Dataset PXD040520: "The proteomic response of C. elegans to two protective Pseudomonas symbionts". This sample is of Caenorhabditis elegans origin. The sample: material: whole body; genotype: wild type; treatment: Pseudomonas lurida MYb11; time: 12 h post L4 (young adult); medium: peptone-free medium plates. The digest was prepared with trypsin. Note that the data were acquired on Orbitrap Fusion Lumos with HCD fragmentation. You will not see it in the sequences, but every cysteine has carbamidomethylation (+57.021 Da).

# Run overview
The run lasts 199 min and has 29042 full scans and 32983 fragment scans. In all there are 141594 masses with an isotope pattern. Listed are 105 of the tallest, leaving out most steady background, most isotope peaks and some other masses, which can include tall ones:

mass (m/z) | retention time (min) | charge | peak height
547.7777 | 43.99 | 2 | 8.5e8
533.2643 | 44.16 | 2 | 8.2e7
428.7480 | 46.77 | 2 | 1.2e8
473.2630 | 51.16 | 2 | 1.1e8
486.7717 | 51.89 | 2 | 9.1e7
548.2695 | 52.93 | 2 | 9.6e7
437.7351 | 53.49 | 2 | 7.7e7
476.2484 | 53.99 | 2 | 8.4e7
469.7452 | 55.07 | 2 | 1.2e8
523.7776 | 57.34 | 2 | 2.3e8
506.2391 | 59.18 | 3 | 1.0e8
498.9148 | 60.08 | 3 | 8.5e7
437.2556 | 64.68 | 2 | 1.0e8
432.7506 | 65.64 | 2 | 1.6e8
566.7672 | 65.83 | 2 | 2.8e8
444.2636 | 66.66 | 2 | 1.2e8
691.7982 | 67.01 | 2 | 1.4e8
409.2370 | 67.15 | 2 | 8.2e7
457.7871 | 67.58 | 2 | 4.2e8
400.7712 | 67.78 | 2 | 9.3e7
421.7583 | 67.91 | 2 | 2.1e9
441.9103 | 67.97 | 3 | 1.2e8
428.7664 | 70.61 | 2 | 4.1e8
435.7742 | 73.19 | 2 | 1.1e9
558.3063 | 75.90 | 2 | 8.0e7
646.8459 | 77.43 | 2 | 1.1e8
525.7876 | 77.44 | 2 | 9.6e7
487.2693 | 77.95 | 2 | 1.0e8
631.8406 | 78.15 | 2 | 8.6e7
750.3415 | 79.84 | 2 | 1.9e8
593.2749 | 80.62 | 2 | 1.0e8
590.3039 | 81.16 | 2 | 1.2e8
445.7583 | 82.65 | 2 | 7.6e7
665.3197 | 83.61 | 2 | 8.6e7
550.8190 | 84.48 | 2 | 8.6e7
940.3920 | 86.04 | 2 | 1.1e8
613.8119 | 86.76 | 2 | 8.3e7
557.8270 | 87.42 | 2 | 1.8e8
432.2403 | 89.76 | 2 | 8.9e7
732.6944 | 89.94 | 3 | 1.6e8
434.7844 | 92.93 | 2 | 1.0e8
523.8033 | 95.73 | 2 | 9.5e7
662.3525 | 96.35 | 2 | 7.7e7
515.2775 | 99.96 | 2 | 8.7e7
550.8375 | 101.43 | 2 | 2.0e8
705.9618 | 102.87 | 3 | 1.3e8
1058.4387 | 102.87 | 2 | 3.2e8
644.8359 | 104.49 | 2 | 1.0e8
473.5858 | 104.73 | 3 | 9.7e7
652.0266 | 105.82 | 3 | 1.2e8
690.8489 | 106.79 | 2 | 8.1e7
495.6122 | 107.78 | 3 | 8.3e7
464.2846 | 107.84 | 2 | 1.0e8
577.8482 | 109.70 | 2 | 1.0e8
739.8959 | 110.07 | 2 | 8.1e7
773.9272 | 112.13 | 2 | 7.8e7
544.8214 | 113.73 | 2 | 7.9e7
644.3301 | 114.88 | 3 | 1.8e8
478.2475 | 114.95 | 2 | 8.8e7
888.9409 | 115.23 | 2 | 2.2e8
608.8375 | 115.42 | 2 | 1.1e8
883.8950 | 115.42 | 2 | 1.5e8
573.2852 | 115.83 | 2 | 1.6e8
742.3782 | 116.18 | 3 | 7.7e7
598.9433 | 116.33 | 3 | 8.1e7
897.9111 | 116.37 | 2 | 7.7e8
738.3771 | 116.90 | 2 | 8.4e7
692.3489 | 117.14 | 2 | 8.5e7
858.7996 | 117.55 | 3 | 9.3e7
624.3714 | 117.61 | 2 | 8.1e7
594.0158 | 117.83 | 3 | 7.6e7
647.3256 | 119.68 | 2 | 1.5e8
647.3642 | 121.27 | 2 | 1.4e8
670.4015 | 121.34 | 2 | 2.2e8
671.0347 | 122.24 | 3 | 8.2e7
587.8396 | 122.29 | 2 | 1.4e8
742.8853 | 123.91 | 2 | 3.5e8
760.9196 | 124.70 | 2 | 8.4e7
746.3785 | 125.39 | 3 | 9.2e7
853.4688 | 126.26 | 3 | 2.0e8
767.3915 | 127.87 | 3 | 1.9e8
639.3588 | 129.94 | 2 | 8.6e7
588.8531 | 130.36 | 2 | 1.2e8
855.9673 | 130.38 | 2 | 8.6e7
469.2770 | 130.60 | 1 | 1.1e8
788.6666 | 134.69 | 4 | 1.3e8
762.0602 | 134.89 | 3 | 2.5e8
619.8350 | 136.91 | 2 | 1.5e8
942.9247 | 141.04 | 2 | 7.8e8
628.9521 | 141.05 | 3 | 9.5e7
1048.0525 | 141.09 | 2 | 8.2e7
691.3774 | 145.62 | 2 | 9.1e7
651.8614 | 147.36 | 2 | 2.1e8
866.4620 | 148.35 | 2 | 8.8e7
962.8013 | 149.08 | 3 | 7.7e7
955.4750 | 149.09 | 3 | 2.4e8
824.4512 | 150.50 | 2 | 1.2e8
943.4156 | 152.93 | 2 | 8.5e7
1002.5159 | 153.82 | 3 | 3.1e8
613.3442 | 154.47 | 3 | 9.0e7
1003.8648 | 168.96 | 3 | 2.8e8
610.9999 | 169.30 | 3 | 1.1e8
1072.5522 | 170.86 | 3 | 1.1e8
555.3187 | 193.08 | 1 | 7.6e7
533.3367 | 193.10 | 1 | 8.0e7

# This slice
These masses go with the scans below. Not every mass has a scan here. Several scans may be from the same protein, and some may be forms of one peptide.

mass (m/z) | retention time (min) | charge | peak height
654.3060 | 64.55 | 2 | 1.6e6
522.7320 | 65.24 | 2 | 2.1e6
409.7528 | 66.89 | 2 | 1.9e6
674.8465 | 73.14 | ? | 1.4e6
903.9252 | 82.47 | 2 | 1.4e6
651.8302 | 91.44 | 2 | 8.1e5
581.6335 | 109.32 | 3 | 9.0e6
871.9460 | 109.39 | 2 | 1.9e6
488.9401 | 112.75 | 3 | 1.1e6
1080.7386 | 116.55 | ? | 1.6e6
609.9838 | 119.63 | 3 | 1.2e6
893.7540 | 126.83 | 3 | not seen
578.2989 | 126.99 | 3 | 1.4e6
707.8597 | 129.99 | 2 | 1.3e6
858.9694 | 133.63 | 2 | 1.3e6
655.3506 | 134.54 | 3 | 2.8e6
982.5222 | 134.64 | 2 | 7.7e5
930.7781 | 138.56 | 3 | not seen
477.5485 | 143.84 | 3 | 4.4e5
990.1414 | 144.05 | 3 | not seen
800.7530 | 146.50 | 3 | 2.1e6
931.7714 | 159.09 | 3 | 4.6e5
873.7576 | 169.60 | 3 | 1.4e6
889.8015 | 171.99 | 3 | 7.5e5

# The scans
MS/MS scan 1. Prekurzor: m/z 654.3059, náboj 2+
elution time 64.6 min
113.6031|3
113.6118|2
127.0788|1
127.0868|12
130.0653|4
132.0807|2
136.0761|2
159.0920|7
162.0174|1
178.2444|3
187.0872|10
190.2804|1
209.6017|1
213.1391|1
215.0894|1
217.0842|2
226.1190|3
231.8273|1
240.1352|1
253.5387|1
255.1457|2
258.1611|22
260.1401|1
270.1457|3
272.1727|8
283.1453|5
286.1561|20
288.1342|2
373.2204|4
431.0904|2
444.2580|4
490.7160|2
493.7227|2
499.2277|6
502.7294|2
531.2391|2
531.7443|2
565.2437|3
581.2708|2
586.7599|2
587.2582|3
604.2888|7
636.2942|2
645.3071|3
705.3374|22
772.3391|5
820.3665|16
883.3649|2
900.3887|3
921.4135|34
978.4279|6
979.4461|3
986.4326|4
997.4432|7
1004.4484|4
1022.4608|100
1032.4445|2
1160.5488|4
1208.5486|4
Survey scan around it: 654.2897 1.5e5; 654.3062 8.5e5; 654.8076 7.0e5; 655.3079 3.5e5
Fragment annotation: 272.1727 y(2) +PR, 373.2204 y(3) +T, 444.2580 y(4) +A, 604.2888 y(5) +C, 705.3374 y(6) +T, 820.3665 y(7) +D, 921.4135 y(8) +T, 1022.4608 y(9) +T, 1208.5486 y(10) +W, 286.1561 b(2) +VW, 255.1457 y(2)-NH3, 587.2582 y(5)-NH3, 1004.4484 y(9)-H2O, 502.7294 y(9)-H2O++, 258.1611 a(2), 645.3071 prec-H2O++, 217.0842 internal-TD, 260.1401 internal-WT-CO, 270.1457 internal-ATP, 288.1342 internal-WT, 159.0920 Imm-W
Top hit: VWTTDTCATPR (confidence 99%)
Protein: C-type LECtin (hrg-11.2, Q19853)

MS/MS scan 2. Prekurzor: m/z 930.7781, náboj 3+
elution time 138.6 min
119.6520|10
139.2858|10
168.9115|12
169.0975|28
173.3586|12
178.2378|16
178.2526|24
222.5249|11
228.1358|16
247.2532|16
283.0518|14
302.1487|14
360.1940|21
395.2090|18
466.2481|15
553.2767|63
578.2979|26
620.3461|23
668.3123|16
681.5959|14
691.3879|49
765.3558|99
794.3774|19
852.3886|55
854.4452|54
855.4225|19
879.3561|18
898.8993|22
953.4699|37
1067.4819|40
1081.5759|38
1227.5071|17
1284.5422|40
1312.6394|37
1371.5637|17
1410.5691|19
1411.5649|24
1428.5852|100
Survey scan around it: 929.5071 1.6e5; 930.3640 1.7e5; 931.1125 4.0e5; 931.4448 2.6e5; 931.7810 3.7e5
Fragment annotation: 395.2090 y(3) +GYR, 466.2481 y(4) +A, 553.2767 y(5) +S, 668.3123 y(6) +D, 765.3558 y(7) +P, 852.3886 y(8) +S, 1067.4819 y(10) +NT, 1227.5071 y(11) +C, 1284.5422 y(12) +G, 1371.5637 y(13) +S, 1428.5852 y(14) +G, 169.0975 b(2) +AP, 578.2979 b(5) +VYF, 691.3879 b(6) +I, 854.4452 b(7) +Y, 1081.5759 b(9) +VQ, 1410.5691 y(14)-H2O, 1411.5649 y(14)-NH3, 228.1358 internal-VQ, 360.1940 internal-PVY, 620.3461 internal-PVYFI
Top hit: APVYFIYVQPAIGSGCNTSPDSAGYR (confidence 99%)
Protein: C-type LECtin (hrg-11.2, Q19853)

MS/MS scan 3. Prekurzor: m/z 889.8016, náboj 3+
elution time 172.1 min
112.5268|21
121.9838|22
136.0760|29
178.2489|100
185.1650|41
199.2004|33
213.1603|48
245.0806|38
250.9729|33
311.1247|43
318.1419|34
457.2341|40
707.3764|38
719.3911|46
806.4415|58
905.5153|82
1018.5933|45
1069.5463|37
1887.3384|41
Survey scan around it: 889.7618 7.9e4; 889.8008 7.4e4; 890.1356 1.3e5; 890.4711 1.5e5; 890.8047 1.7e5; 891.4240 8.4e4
Fragment annotation: 707.3764 y(6), 806.4415 y(7) +V, 905.5153 y(8) +V, 1018.5933 y(9) +I, 213.1603 b(2) +IV, 457.2341 b(4) +DE, 185.1650 a(2), 136.0760 Imm-Y
Top hit: IVDELSAEPGYLTNFIVVLFDNAK (confidence 90%)
Protein: C-type LECtin (hrg-11.2, Q19853)

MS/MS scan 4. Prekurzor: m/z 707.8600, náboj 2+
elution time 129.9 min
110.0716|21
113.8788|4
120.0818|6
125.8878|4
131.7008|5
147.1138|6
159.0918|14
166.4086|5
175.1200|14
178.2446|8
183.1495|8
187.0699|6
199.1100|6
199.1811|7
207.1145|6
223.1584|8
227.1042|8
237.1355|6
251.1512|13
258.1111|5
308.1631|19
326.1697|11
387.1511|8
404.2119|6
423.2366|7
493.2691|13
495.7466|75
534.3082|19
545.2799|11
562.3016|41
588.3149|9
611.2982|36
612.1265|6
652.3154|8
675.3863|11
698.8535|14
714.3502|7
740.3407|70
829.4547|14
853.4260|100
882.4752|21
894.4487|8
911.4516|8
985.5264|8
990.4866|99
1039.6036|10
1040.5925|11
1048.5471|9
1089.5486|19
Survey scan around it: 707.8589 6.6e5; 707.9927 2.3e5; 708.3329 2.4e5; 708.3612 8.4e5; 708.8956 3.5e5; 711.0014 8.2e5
Fragment annotation: 175.1200 y(1) +R, 611.2982 y(4) +SYW, 740.3407 y(5) +E, 853.4260 y(6) +L, 990.4866 y(7) +H, 495.7466 y(7)++, 1089.5486 y(8) +V, 545.2799 y(8)++, 326.1697 b(3) +(-17.03)-QTI, 562.3016 b(5) +VH, 675.3863 b(6) +L, 308.1631 b(3)-H2O, 534.3082 a(5), 698.8535 prec-H2O++, 223.1584 internal-HL-CO, 237.1355 internal-VH, 251.1512 internal-HL, 110.0716 Imm-H, 159.0918 Imm-W
Top hit: (-17.03)-QTIVHLESYWR (confidence 99%)
Protein: C-type LECtin (hrg-11.2, Q19853)

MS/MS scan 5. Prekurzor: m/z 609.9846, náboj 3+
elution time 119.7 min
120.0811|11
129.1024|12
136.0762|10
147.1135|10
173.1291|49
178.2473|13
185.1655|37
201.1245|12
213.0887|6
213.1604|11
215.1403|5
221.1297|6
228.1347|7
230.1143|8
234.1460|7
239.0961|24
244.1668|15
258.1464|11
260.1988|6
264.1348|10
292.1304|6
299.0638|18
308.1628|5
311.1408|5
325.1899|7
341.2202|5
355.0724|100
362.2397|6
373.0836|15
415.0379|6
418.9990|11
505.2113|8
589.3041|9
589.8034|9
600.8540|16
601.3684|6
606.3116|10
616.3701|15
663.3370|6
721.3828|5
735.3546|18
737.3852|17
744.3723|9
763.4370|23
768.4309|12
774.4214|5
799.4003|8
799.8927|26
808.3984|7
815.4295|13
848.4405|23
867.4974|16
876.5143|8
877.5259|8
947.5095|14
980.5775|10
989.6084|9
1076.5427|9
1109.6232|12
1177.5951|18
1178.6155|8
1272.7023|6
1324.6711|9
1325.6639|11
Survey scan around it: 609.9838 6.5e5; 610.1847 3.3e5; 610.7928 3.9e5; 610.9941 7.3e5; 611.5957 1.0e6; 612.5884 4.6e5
Fragment annotation: 147.1135 y(1) +K, 234.1460 y(2) +S, 362.2397 y(3) +K, 606.3116 y(5) +ED, 735.3546 y(6) +E, 848.4405 y(7) +L, 947.5095 y(8) +V, 1076.5427 y(9) +E, 1177.5951 y(10) +T, 589.3041 y(10)++, 1324.6711 y(11) +F, 744.3723 y(12)++ +Y, 808.3984 y(13)++ +Q, 213.1604 b(2) +LV, 341.2202 b(3) +Q, 129.1024 y(1)-H2O, 799.4003 y(13)-H2O++, 799.8927 y(13)-NH3++, 185.1655 a(2), 120.0811 Imm-F, 136.0762 Imm-Y, 589.8034 y(10)++ 13C, 1325.6639 y(11) 13C
Top hit: LVQYFTEVLEEDKSK (confidence 99%)
Protein: V-type proton ATPase subunit C (vha-11, Q9XXU9)

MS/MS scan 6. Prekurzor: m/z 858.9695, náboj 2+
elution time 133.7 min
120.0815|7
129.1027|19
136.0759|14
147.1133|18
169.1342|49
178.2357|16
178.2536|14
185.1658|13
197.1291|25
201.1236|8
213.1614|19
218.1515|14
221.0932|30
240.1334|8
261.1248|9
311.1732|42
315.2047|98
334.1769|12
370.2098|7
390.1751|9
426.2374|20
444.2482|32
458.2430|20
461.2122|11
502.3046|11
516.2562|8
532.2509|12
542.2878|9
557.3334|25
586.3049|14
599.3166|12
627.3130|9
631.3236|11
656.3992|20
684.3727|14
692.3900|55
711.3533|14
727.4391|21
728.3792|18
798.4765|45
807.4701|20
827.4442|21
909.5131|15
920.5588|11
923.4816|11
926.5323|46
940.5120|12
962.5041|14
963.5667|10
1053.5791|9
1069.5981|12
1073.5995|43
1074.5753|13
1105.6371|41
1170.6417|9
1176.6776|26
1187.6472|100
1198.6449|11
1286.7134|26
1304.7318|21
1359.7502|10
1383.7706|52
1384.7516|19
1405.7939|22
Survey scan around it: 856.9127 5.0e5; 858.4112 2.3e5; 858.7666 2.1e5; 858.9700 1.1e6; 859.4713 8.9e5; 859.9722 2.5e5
Fragment annotation: 147.1133 y(1) +K, 218.1515 y(2) +A, 315.2047 y(3) +P, 444.2482 y(4) +E, 557.3334 y(5) +I, 656.3992 y(6) +V, 727.4391 y(7) +A, 798.4765 y(8) +A, 926.5323 y(9) +Q, 1073.5995 y(10) +F, 1187.6472 y(11) +N, 1286.7134 y(12) +V, 1383.7706 y(13) +P, 692.3900 y(13)++, 221.0932 b(2) +YG, 334.1769 b(3) +L, 129.1027 y(1)-H2O, 201.1236 y(2)-NH3, 426.2374 y(4)-H2O, 909.5131 y(9)-NH3, 627.3130 b(6)-NH3, 169.1342 internal-PV-CO, 185.1658 internal-VI-CO, 197.1291 internal-PV, 213.1614 internal-VI, 311.1732 internal-PVN, 370.2098 internal-QAAV, 458.2430 internal-PVNF, 586.3049 internal-PVNFQ, 120.0815 Imm-F, 136.0759 Imm-Y
Top hit: YGLPVNFQAAVIEPAK (confidence 99%)
Protein: V-type proton ATPase subunit C (vha-11, Q9XXU9)

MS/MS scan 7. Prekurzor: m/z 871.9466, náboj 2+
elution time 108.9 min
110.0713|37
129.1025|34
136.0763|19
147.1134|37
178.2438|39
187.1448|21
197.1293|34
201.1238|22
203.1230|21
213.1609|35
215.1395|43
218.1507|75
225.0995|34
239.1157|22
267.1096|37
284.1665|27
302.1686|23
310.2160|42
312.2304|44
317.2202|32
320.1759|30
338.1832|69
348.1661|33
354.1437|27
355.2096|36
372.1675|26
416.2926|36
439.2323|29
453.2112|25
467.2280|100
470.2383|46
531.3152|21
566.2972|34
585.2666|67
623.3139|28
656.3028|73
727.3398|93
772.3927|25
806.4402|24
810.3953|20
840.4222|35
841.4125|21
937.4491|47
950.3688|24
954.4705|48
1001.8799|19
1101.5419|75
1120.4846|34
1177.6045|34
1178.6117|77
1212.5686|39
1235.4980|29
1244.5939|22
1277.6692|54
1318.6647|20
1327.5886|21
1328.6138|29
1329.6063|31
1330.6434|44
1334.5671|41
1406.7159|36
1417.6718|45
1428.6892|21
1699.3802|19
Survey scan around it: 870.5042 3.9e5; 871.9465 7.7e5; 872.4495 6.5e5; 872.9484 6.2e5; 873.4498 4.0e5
Fragment annotation: 147.1134 y(1) +K, 218.1507 y(2) +A, 317.2202 y(3) +V, 416.2926 y(4) +V, 531.3152 y(5) +D, 806.4402 y(7) +FQ, 1177.6045 y(10) +GWQ, 201.1238 b(2) +LS, 338.1832 b(3) +H, 467.2280 b(4) +E, 566.2972 b(5) +V, 623.3139 b(6) +G, 937.4491 b(8) +WQ, 1212.5686 b(10) +FQ, 1327.5886 b(11) +D, 129.1025 y(1)-H2O, 320.1759 b(3)-H2O, 439.2323 a(4), 354.1437 internal-SHE, 372.1675 internal-GWQ, 453.2112 internal-SHEV, 110.0713 Imm-H
Top hit: LSHEVGWQFQDVVAK (confidence 99%)
Protein: Large ribosomal subunit protein uL13 (rpl-13A, Q27389)

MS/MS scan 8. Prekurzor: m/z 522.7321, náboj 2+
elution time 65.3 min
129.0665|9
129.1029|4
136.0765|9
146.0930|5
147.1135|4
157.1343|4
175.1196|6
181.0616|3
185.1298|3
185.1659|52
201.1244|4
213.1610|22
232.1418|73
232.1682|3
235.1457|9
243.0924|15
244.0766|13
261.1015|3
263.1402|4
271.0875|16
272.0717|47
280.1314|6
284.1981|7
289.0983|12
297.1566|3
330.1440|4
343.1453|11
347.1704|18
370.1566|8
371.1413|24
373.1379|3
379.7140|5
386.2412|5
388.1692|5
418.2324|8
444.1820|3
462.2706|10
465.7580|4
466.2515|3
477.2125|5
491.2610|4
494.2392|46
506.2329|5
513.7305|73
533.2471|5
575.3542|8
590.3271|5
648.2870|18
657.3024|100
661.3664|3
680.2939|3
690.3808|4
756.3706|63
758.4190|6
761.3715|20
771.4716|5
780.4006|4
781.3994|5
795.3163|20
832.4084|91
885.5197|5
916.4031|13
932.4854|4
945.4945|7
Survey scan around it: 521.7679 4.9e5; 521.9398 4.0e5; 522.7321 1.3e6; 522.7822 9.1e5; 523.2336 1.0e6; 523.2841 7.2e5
Fragment annotation: 175.1196 y(1) +R, 232.1418 y(2) +G, 347.1704 y(3) +D, 494.2392 y(4) +F, 657.3024 y(5) +Y, 756.3706 y(6) +V, 916.4031 y(7) +C, 289.0983 b(2) +QC, 388.1692 b(3) +V, 330.1440 y(3)-NH3, 477.2125 y(4)-NH3, 271.0875 b(2)-H2O, 272.0717 b(2)-NH3, 370.1566 b(3)-H2O, 371.1413 b(3)-NH3, 680.2939 b(5)-H2O, 795.3163 b(6)-H2O, 261.1015 a(2), 513.7305 prec-H2O++, 235.1457 internal-VY-CO, 263.1402 internal-VY, 136.0765 Imm-Y
Top hit: QCVYFDGR (confidence 99%)
Protein: C-type LECtin (hrg-11.2, Q19853)
Apparently also in the isolation window: VIAIDDAAEK (2+), giving 147.1135 y(1), 213.1610 b(2), 284.1981 b(3), 418.2324 y(4), 648.2870 y(6), 761.3715 y(7), 832.4084 y(8), 945.4945 y(9)

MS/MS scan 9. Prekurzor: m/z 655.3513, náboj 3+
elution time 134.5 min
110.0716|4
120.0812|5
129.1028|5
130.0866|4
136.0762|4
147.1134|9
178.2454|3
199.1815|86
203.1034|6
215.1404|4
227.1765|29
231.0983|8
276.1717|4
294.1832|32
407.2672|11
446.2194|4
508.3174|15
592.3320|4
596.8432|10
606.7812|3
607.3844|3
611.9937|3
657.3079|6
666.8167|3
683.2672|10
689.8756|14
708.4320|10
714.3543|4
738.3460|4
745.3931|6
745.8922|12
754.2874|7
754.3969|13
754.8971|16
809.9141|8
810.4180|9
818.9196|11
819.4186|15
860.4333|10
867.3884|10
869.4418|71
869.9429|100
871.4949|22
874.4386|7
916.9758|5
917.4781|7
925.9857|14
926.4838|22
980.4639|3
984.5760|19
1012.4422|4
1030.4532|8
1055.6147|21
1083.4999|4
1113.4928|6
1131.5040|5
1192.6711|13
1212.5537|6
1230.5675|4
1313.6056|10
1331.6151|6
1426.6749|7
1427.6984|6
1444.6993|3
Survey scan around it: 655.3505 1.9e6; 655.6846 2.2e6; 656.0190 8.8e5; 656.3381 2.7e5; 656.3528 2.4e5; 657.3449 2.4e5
Fragment annotation: 147.1134 y(1) +K, 294.1832 y(2) +F, 407.2672 y(3) +L, 508.3174 y(4) +T, 607.3844 y(5) +V, 708.4320 y(6) +T, 871.4949 y(7) +Y, 984.5760 y(8) +L, 1055.6147 y(9) +A, 1192.6711 y(10) +H, 596.8432 y(10)++, 689.8756 y(12)++ +GE, 754.3969 y(13)++ +E, 818.9196 y(14)++ +E, 869.4418 y(15)++ +T, 925.9857 y(16)++ +L, 227.1765 b(2) +LL, 980.4639 b(9), 129.1028 y(1)-H2O, 130.0866 y(1)-NH3, 276.1717 y(2)-H2O, 745.3931 y(13)-H2O++, 809.9141 y(14)-H2O++, 860.4333 y(15)-H2O++, 916.9758 y(16)-H2O++, 917.4781 y(16)-NH3++, 446.2194 b(8)-H2O++, 199.1815 a(2), 203.1034 internal-TE-CO, 215.1404 internal-LT, 231.0983 internal-TE, 110.0716 Imm-H, 120.0812 Imm-F, 136.0762 Imm-Y, 754.8971 y(13)++ 13C, 810.4180 y(14)-H2O++ 13C, 819.4186 y(14)++ 13C, 869.9429 y(15)++ 13C, 926.4838 y(16)++ 13C
Top hit: LLTEEGEHALYTVTLFK (confidence 99%)
Protein: V-type proton ATPase subunit C (vha-11, Q9XXU9)

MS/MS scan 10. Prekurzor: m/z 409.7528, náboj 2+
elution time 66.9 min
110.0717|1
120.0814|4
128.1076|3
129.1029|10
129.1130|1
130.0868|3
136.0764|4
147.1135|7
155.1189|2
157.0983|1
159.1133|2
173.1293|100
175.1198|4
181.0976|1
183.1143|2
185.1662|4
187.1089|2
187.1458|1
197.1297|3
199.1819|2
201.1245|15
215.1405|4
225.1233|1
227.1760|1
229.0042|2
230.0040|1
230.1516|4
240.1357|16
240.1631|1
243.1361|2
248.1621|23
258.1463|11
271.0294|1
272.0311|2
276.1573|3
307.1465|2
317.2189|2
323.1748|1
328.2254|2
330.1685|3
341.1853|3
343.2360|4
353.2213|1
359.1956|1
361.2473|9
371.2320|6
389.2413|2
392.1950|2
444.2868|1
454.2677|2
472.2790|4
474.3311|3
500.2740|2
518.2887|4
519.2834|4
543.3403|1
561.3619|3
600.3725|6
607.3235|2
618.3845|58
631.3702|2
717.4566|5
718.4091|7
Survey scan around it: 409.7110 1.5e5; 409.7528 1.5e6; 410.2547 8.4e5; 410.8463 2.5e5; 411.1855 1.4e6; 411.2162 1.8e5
Fragment annotation: 147.1135 y(1) +K, 248.1621 y(2) +T, 361.2473 y(3) +L, 474.3311 y(4) +L, 561.3619 y(5) +S, 618.3845 y(6) +G, 717.4566 y(7) +V, 201.1245 b(2) +TV, 258.1463 b(3) +G, 129.1029 y(1)-H2O, 130.0868 y(1)-NH3, 343.2360 y(3)-H2O, 600.3725 y(6)-H2O, 183.1143 b(2)-H2O, 240.1357 b(3)-H2O, 173.1293 a(2), 230.1516 a(3), 157.0983 internal-VG, 187.1458 internal-LT-CO, 197.1297 internal-LT-H2O, 199.1819 internal-LL-CO, 215.1405 internal-LT, 227.1760 internal-LL, 328.2254 internal-LLT, 371.2320 internal-GSLL
Top hit: TVGSLLTK (confidence 99%)
Protein: V-type proton ATPase subunit C (vha-11, Q9XXU9)

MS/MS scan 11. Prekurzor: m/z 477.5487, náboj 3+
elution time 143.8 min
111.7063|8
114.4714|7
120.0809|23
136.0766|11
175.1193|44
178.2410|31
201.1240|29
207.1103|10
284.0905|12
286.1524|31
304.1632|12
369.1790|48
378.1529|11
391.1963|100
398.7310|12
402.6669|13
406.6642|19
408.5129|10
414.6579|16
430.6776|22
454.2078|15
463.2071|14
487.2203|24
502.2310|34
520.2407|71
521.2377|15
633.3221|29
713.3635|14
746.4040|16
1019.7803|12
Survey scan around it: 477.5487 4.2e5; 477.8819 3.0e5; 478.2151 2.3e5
Fragment annotation: none made
Top hit: no confident match

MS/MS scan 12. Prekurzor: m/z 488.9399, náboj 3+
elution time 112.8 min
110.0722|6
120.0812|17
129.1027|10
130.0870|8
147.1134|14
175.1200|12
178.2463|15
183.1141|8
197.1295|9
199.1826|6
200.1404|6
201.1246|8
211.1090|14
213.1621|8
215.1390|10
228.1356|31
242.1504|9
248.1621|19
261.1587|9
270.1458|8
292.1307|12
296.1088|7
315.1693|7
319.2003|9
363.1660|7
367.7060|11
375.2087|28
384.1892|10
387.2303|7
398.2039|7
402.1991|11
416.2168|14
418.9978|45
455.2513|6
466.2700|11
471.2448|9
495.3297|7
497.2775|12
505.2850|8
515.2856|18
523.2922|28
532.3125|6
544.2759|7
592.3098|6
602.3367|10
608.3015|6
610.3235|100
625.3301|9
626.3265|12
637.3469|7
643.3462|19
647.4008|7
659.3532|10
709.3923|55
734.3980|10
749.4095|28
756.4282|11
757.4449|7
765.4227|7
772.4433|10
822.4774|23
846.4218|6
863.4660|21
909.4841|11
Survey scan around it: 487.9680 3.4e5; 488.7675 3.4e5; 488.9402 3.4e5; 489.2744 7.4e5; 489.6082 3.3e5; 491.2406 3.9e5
Fragment annotation: 147.1134 y(1) +K, 248.1621 y(2) +T, 319.2003 y(3) +A, 466.2700 y(4) +F, 523.2922 y(5) +G, 610.3235 y(6) +S, 709.3923 y(7) +V, 822.4774 y(8) +I, 532.3125 y(10)++ +LQ, 228.1356 b(2) +VQ, 315.1693 b(3) +S, 402.1991 b(4) +S, 515.2856 b(5) +L, 643.3462 b(6) +Q, 756.4282 b(7) +I, 129.1027 y(1)-H2O, 130.0870 y(1)-NH3, 505.2850 y(5)-H2O, 592.3098 y(6)-H2O, 211.1090 b(2)-NH3, 384.1892 b(4)-H2O, 497.2775 b(5)-H2O, 625.3301 b(6)-H2O, 626.3265 b(6)-NH3, 200.1404 a(2), 183.1141 internal-SL-H2O, 201.1246 internal-SL, 213.1621 internal-IV, 242.1504 internal-LQ, 292.1307 internal-SGF, 363.1660 internal-SGFA, 416.2168 internal-QSSL, 120.0812 Imm-F
Top hit: VQSSLQIVSGFATK (confidence 99%)
Protein: C-type LECtin (hrg-11.2, Q19853)

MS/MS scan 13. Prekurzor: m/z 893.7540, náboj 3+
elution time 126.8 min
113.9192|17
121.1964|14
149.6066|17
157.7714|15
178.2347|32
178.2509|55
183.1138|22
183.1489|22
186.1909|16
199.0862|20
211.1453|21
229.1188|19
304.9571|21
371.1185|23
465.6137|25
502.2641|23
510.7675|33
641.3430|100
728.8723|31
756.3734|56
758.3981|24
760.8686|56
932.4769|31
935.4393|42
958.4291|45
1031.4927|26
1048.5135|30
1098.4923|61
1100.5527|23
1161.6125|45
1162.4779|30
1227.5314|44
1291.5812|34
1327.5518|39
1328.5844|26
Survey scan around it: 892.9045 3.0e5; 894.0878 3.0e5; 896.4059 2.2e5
Fragment annotation: 641.3430 y(5), 756.3734 y(6) +N(+0.98), 958.4291 y(8) +SD, 1162.4779 y(10) +GM(+15.99), 935.4393 b(9), 1048.5135 b(10) +L, 1161.6125 b(11) +L, 1098.4923 y(10)-CH4SO, 1227.5314 y(11)-CH4SO, 1031.4927 b(10)-NH3
Top hit: IGNNDIGHNLLQVEGM(+15.99)SDN(+0.98)GYVFR (confidence 90%)
Protein: C-type LECtin (hrg-11.2, Q19853)

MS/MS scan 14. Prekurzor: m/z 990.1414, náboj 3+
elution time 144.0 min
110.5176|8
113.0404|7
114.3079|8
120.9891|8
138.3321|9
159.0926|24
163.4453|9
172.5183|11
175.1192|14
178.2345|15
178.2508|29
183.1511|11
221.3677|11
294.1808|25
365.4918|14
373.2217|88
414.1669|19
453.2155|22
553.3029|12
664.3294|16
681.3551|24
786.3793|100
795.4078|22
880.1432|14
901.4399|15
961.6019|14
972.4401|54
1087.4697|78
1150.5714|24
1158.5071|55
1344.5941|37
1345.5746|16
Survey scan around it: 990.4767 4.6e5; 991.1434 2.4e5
Fragment annotation: 175.1192 y(1) +R, 373.2217 y(3) +PT, 786.3793 y(7), 972.4401 y(9) +GE, 1087.4697 y(10) +N(+0.98), 1158.5071 y(11) +A, 1344.5941 y(12) +W, 795.4078 b(8), 453.2155 b(5)-NH3, 414.1669 internal-PSND, 553.3029 internal-PDLLN, 681.3551 internal-PDLLNQ, 159.0926 Imm-W
Top hit: GQGINPDLLNQPITYWAN(+0.98)GEPSNDPTR (confidence 90%)
Protein: C-type LECtin (hrg-11.2, Q19853)

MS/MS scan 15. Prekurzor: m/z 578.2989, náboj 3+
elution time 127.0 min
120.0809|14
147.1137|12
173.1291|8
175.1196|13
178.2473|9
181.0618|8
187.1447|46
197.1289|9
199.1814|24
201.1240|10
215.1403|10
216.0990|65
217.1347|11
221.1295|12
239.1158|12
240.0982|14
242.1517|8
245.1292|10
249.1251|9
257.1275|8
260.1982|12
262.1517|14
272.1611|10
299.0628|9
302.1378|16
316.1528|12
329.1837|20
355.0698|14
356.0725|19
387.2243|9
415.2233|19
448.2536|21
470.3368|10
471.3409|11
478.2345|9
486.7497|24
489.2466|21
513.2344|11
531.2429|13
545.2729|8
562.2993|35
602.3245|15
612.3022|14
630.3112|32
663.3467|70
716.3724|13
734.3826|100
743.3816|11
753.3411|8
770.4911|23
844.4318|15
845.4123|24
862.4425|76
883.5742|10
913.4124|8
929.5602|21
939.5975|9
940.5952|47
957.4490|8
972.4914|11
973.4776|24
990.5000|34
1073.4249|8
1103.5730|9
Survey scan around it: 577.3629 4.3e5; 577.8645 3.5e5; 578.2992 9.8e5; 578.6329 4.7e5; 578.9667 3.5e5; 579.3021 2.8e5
Fragment annotation: 175.1196 y(1) +R, 262.1517 y(2) +S, 448.2536 y(4) +SV, 562.2993 y(5) +N, 663.3467 y(6) +T, 734.3826 y(7) +A, 862.4425 y(8) +Q, 990.5000 y(9) +Q, 216.0990 b(2) +SQ, 329.1837 b(3) +L, 531.2429 b(5) +SD, 630.3112 b(6) +V, 545.2729 y(5)-NH3, 716.3724 y(7)-H2O, 844.4318 y(8)-H2O, 845.4123 y(8)-NH3, 972.4914 y(9)-H2O, 973.4776 y(9)-NH3, 486.7497 y(9)-H2O++, 513.2344 b(5)-H2O, 612.3022 b(6)-H2O, 173.1291 internal-LS-CO, 201.1240 internal-LS, 242.1517 internal-QL, 257.1275 internal-QQ, 302.1378 internal-SDV, 316.1528 internal-LSD, 415.2233 internal-LSDV
Top hit: SQLSDVIQQATNSVSR (confidence 99%)
Protein: C-type LECtin (hrg-11.2, Q19853)

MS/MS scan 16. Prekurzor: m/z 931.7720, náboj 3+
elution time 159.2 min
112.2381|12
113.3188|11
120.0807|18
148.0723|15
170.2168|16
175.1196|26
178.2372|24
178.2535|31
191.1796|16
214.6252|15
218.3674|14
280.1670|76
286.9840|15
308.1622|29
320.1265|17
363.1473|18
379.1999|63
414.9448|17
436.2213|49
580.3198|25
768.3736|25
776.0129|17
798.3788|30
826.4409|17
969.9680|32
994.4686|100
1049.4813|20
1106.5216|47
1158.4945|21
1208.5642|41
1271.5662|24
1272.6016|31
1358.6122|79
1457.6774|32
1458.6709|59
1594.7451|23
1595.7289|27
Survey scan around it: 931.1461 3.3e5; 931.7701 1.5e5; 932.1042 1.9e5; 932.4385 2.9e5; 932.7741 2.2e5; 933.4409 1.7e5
Fragment annotation: 175.1196 y(1) +R, 768.3736 y(6), 994.4686 y(8) +PE, 1358.6122 y(11) +SNY, 1457.6774 y(12) +V, 1594.7451 y(13) +H, 308.1622 b(3) +(-17.03)-QPV, 379.1999 b(4) +A, 436.2213 b(5) +G, 280.1670 a(3), 320.1265 internal-GFD, 120.0807 Imm-F
Top hit: (-17.03)-QPVAGFDASPVFHVSNYPEFISMDR (confidence 90%)
Protein: C-type LECtin (hrg-11.2, Q19853)

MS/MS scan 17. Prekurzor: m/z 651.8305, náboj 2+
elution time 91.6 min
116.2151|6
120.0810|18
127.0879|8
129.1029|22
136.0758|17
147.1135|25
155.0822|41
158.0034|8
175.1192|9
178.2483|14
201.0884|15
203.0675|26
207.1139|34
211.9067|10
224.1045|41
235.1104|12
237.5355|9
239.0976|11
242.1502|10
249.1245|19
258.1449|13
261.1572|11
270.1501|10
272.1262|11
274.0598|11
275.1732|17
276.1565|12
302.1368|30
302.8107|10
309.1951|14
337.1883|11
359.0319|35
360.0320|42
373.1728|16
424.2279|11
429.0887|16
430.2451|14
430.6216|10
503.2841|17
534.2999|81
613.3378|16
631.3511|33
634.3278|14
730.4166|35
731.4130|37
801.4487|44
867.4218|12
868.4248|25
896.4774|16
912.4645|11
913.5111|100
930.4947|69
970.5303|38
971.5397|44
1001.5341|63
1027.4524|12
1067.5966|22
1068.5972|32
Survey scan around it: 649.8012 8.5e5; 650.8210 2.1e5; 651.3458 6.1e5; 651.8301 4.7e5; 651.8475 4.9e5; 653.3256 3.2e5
Fragment annotation: 147.1135 y(1) +K, 261.1572 y(2) +N, 503.2841 y(4) +EL, 631.3511 y(5) +Q, 730.4166 y(6) +V, 801.4487 y(7) +A, 930.4947 y(8) +E, 1001.5341 y(9) +A, 203.0675 b(2) +SD, 302.1368 b(3) +V, 373.1728 b(4) +A, 129.1029 y(1)-H2O, 613.3378 y(5)-H2O, 272.1262 internal-AEA
Top hit: SDVAEAVQELNK (confidence 99%)
Protein: Apoptosis-linked gene 2-interacting protein X 1 (alx-1, P34552)

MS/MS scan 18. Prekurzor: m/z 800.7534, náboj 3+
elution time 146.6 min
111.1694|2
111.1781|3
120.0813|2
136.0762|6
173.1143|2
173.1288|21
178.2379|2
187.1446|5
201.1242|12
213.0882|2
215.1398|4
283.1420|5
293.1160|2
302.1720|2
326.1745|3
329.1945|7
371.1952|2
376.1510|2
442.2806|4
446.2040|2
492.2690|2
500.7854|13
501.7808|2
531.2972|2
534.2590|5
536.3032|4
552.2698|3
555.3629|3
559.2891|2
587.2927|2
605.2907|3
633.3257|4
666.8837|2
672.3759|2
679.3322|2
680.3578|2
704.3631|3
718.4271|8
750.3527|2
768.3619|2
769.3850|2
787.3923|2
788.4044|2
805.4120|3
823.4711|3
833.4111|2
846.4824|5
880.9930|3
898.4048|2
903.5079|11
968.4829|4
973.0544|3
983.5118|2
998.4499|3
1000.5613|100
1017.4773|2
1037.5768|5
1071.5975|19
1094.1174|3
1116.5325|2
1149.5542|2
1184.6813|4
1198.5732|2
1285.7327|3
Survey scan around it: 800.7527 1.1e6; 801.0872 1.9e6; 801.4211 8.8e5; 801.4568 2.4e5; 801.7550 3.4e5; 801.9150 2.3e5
Fragment annotation: 329.1945 y(3) +GPR, 442.2806 y(4) +L, 555.3629 y(5) +L, 718.4271 y(6) +Y, 846.4824 y(7) +Q, 903.5079 y(8) +G, 1000.5613 y(9) +P, 500.7854 y(9)++, 1071.5975 y(10) +A, 536.3032 y(10)++, 1184.6813 y(11) +L, 1285.7327 y(12) +T, 201.1242 b(2) +TV, 302.1720 b(3) +T, 552.2698 b(5) +SY, 492.2690 y(9)-NH3++, 371.1952 b(4)-H2O, 534.2590 b(5)-H2O, 633.3257 b(6)-H2O, 704.3631 b(7)-H2O, 805.4120 b(8)-H2O, 968.4829 b(9)-H2O, 1198.5732 b(11)-H2O, 173.1288 a(2), 187.1446 internal-TL-CO, 215.1398 internal-TL, 283.1420 internal-PGQ, 293.1160 internal-YE, 446.2040 internal-PGQY, 559.2891 internal-PGQYL, 672.3759 internal-PGQYLL, 136.0762 Imm-Y
Top hit: TVTSYVATYETLAPGQYLLGPR (confidence 99%)
Protein: C-type LECtin (hrg-11.2, Q19853)

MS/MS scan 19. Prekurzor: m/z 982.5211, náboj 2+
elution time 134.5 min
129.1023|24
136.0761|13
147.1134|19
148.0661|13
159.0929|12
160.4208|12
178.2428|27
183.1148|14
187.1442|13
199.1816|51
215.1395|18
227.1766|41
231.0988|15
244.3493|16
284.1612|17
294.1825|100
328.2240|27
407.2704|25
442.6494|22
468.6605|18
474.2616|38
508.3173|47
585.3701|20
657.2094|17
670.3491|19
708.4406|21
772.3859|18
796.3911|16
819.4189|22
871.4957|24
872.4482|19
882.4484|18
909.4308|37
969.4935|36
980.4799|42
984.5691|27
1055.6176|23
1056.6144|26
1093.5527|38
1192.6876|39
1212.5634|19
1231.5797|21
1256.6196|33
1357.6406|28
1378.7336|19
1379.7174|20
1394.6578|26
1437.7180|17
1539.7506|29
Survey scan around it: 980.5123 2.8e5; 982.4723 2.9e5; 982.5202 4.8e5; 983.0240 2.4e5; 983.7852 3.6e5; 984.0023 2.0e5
Same neutral mass as scan 9, at another charge and at about the same time. The peaks in common include that scan's y(2), y(3), y(4), y(6), y(7), y(8), y(9) and y(10).
Fragment annotation: 147.1134 y(1) +K, 294.1825 y(2) +F, 407.2704 y(3) +L, 508.3173 y(4) +T, 708.4406 y(6) +TV, 871.4957 y(7) +Y, 984.5691 y(8) +L, 1055.6176 y(9) +A, 1192.6876 y(10) +H, 1378.7336 y(12) +GE, 227.1766 b(2) +LL, 328.2240 b(3) +T, 772.3859 b(7), 909.4308 b(8) +H, 980.4799 b(9) +A, 1093.5527 b(10) +L, 1256.6196 b(11) +Y, 1357.6406 b(12) +T, 129.1023 y(1)-H2O, 1539.7506 b(14)-H2O, 199.1816 a(2), 187.1442 internal-LT-CO, 215.1395 internal-LT, 231.0988 internal-TE, 136.0761 Imm-Y, 1056.6144 y(9) 13C
Top hit: LLTEEGEHALYTVTLFK (confidence 99%)
Protein: V-type proton ATPase subunit C (vha-11, Q9XXU9)

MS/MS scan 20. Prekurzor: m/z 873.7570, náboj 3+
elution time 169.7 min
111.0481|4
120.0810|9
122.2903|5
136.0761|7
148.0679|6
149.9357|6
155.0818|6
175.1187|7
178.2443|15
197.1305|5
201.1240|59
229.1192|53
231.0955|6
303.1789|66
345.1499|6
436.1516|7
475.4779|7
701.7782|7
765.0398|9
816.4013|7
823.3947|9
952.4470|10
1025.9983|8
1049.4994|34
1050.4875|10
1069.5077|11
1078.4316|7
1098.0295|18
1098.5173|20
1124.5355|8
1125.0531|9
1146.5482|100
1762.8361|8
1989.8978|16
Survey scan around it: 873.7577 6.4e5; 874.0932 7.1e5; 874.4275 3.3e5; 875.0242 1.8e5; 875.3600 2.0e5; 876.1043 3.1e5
Fragment annotation: 175.1187 y(1) +R, 303.1789 y(2) +Q, 823.3947 y(6), 952.4470 y(7) +E, 1049.4994 y(8) +P, 1025.9983 y(16)++, 1069.5077 y(17)++ +S, 1098.0295 y(18)++ +G, 1146.5482 y(19)++ +P, 229.1192 b(2) +DL, 201.1240 a(2), 155.0818 internal-PG, 197.1305 internal-VP, 120.0810 Imm-F, 136.0761 Imm-Y
Top hit: DLVPGSFIEIFQTTPEYELDQR and a sodium ion in place of a proton (+21.982 Da), position not fixed by the fragments (confidence 40%)
Protein: C-type LECtin (hrg-11.2, Q19853), if the peptide is right

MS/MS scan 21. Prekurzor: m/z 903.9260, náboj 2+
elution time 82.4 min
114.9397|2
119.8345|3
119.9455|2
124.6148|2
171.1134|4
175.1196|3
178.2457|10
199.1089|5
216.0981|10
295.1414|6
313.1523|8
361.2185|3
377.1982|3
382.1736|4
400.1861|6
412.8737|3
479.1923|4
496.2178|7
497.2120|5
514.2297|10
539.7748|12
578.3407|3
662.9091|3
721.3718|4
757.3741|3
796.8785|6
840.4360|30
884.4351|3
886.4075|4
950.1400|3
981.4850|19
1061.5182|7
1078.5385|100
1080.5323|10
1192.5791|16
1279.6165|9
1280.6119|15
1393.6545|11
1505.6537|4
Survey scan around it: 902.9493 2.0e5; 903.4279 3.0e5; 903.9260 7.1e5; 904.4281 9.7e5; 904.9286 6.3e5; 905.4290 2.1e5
Fragment annotation: 175.1196 y(1) +R, 361.2185 y(3) +SV, 721.3718 y(6) +CSL, 884.4351 y(7) +Y, 981.4850 y(8) +P, 1078.5385 y(9) +P, 539.7748 y(9)++, 1192.5791 y(10) +N, 1279.6165 y(11) +S, 1393.6545 y(12) +N, 216.0981 b(2) +TN, 313.1523 b(3) +P, 1061.5182 y(9)-NH3, 295.1414 b(3)-H2O, 171.1134 internal-PT-CO, 199.1089 internal-PT, 400.1861 internal-PTNS, 514.2297 internal-PTNSN
Top hit: TNPTNSNPPYCSLSVR (confidence 99%)
Protein: C-type LECtin (hrg-11.2, Q19853)

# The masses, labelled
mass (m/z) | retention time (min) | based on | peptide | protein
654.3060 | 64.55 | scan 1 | VWTTDTCATPR | hrg-11.2
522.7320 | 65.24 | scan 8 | QCVYFDGR | hrg-11.2
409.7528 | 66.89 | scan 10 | TVGSLLTK | vha-11
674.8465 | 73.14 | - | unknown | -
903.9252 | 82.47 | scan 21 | TNPTNSNPPYCSLSVR | hrg-11.2
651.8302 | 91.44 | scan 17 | SDVAEAVQELNK | alx-1
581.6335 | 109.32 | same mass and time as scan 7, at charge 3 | LSHEVGWQFQDVVAK | rpl-13A
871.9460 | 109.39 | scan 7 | LSHEVGWQFQDVVAK | rpl-13A
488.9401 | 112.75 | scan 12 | VQSSLQIVSGFATK | hrg-11.2
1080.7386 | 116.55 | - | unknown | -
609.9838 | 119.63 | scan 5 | LVQYFTEVLEEDKSK | vha-11
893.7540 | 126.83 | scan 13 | IGNNDIGHNLLQVEGM(+15.99)SDN(+0.98)GYVFR | hrg-11.2
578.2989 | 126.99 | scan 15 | SQLSDVIQQATNSVSR | hrg-11.2
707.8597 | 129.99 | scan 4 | (-17.03)-QTIVHLESYWR | hrg-11.2
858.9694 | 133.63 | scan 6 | YGLPVNFQAAVIEPAK | vha-11
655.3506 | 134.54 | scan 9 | LLTEEGEHALYTVTLFK | vha-11
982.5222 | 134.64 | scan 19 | LLTEEGEHALYTVTLFK | vha-11
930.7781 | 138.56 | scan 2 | APVYFIYVQPAIGSGCNTSPDSAGYR | hrg-11.2
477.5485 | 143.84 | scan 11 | unknown | -
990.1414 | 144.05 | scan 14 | GQGINPDLLNQPITYWAN(+0.98)GEPSNDPTR | hrg-11.2
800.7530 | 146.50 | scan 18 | TVTSYVATYETLAPGQYLLGPR | hrg-11.2
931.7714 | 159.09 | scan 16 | (-17.03)-QPVAGFDASPVFHVSNYPEFISMDR | hrg-11.2
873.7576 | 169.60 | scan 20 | DLVPGSFIEIFQTTPEYELDQR with a sodium ion in place of a proton (+21.982 Da); the site is not settled (only a guess) | hrg-11.2, if the peptide is right
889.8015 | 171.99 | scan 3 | IVDELSAEPGYLTNFIVVLFDNAK | hrg-11.2

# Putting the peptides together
- Scans 1, 2, 3, 4, 8, 12, 13, 14, 15, 16, 18 and 21: 12 peptides of C-type LECtin (hrg-11.2, Q19853). These scans cover residues 173-194, 294-317, 432-471, 538-574, 738-762, 1257-1291, 1298-1308 and 1342-1371 of its 2229 residues. Scan 20 may belong here too.
- Scans 5, 6, 9, 10 and 19: 4 peptides of V-type proton ATPase subunit C (vha-11, Q9XXU9). These scans cover residues 74-88, 159-166, 217-233 and 312-327 of its 384 residues.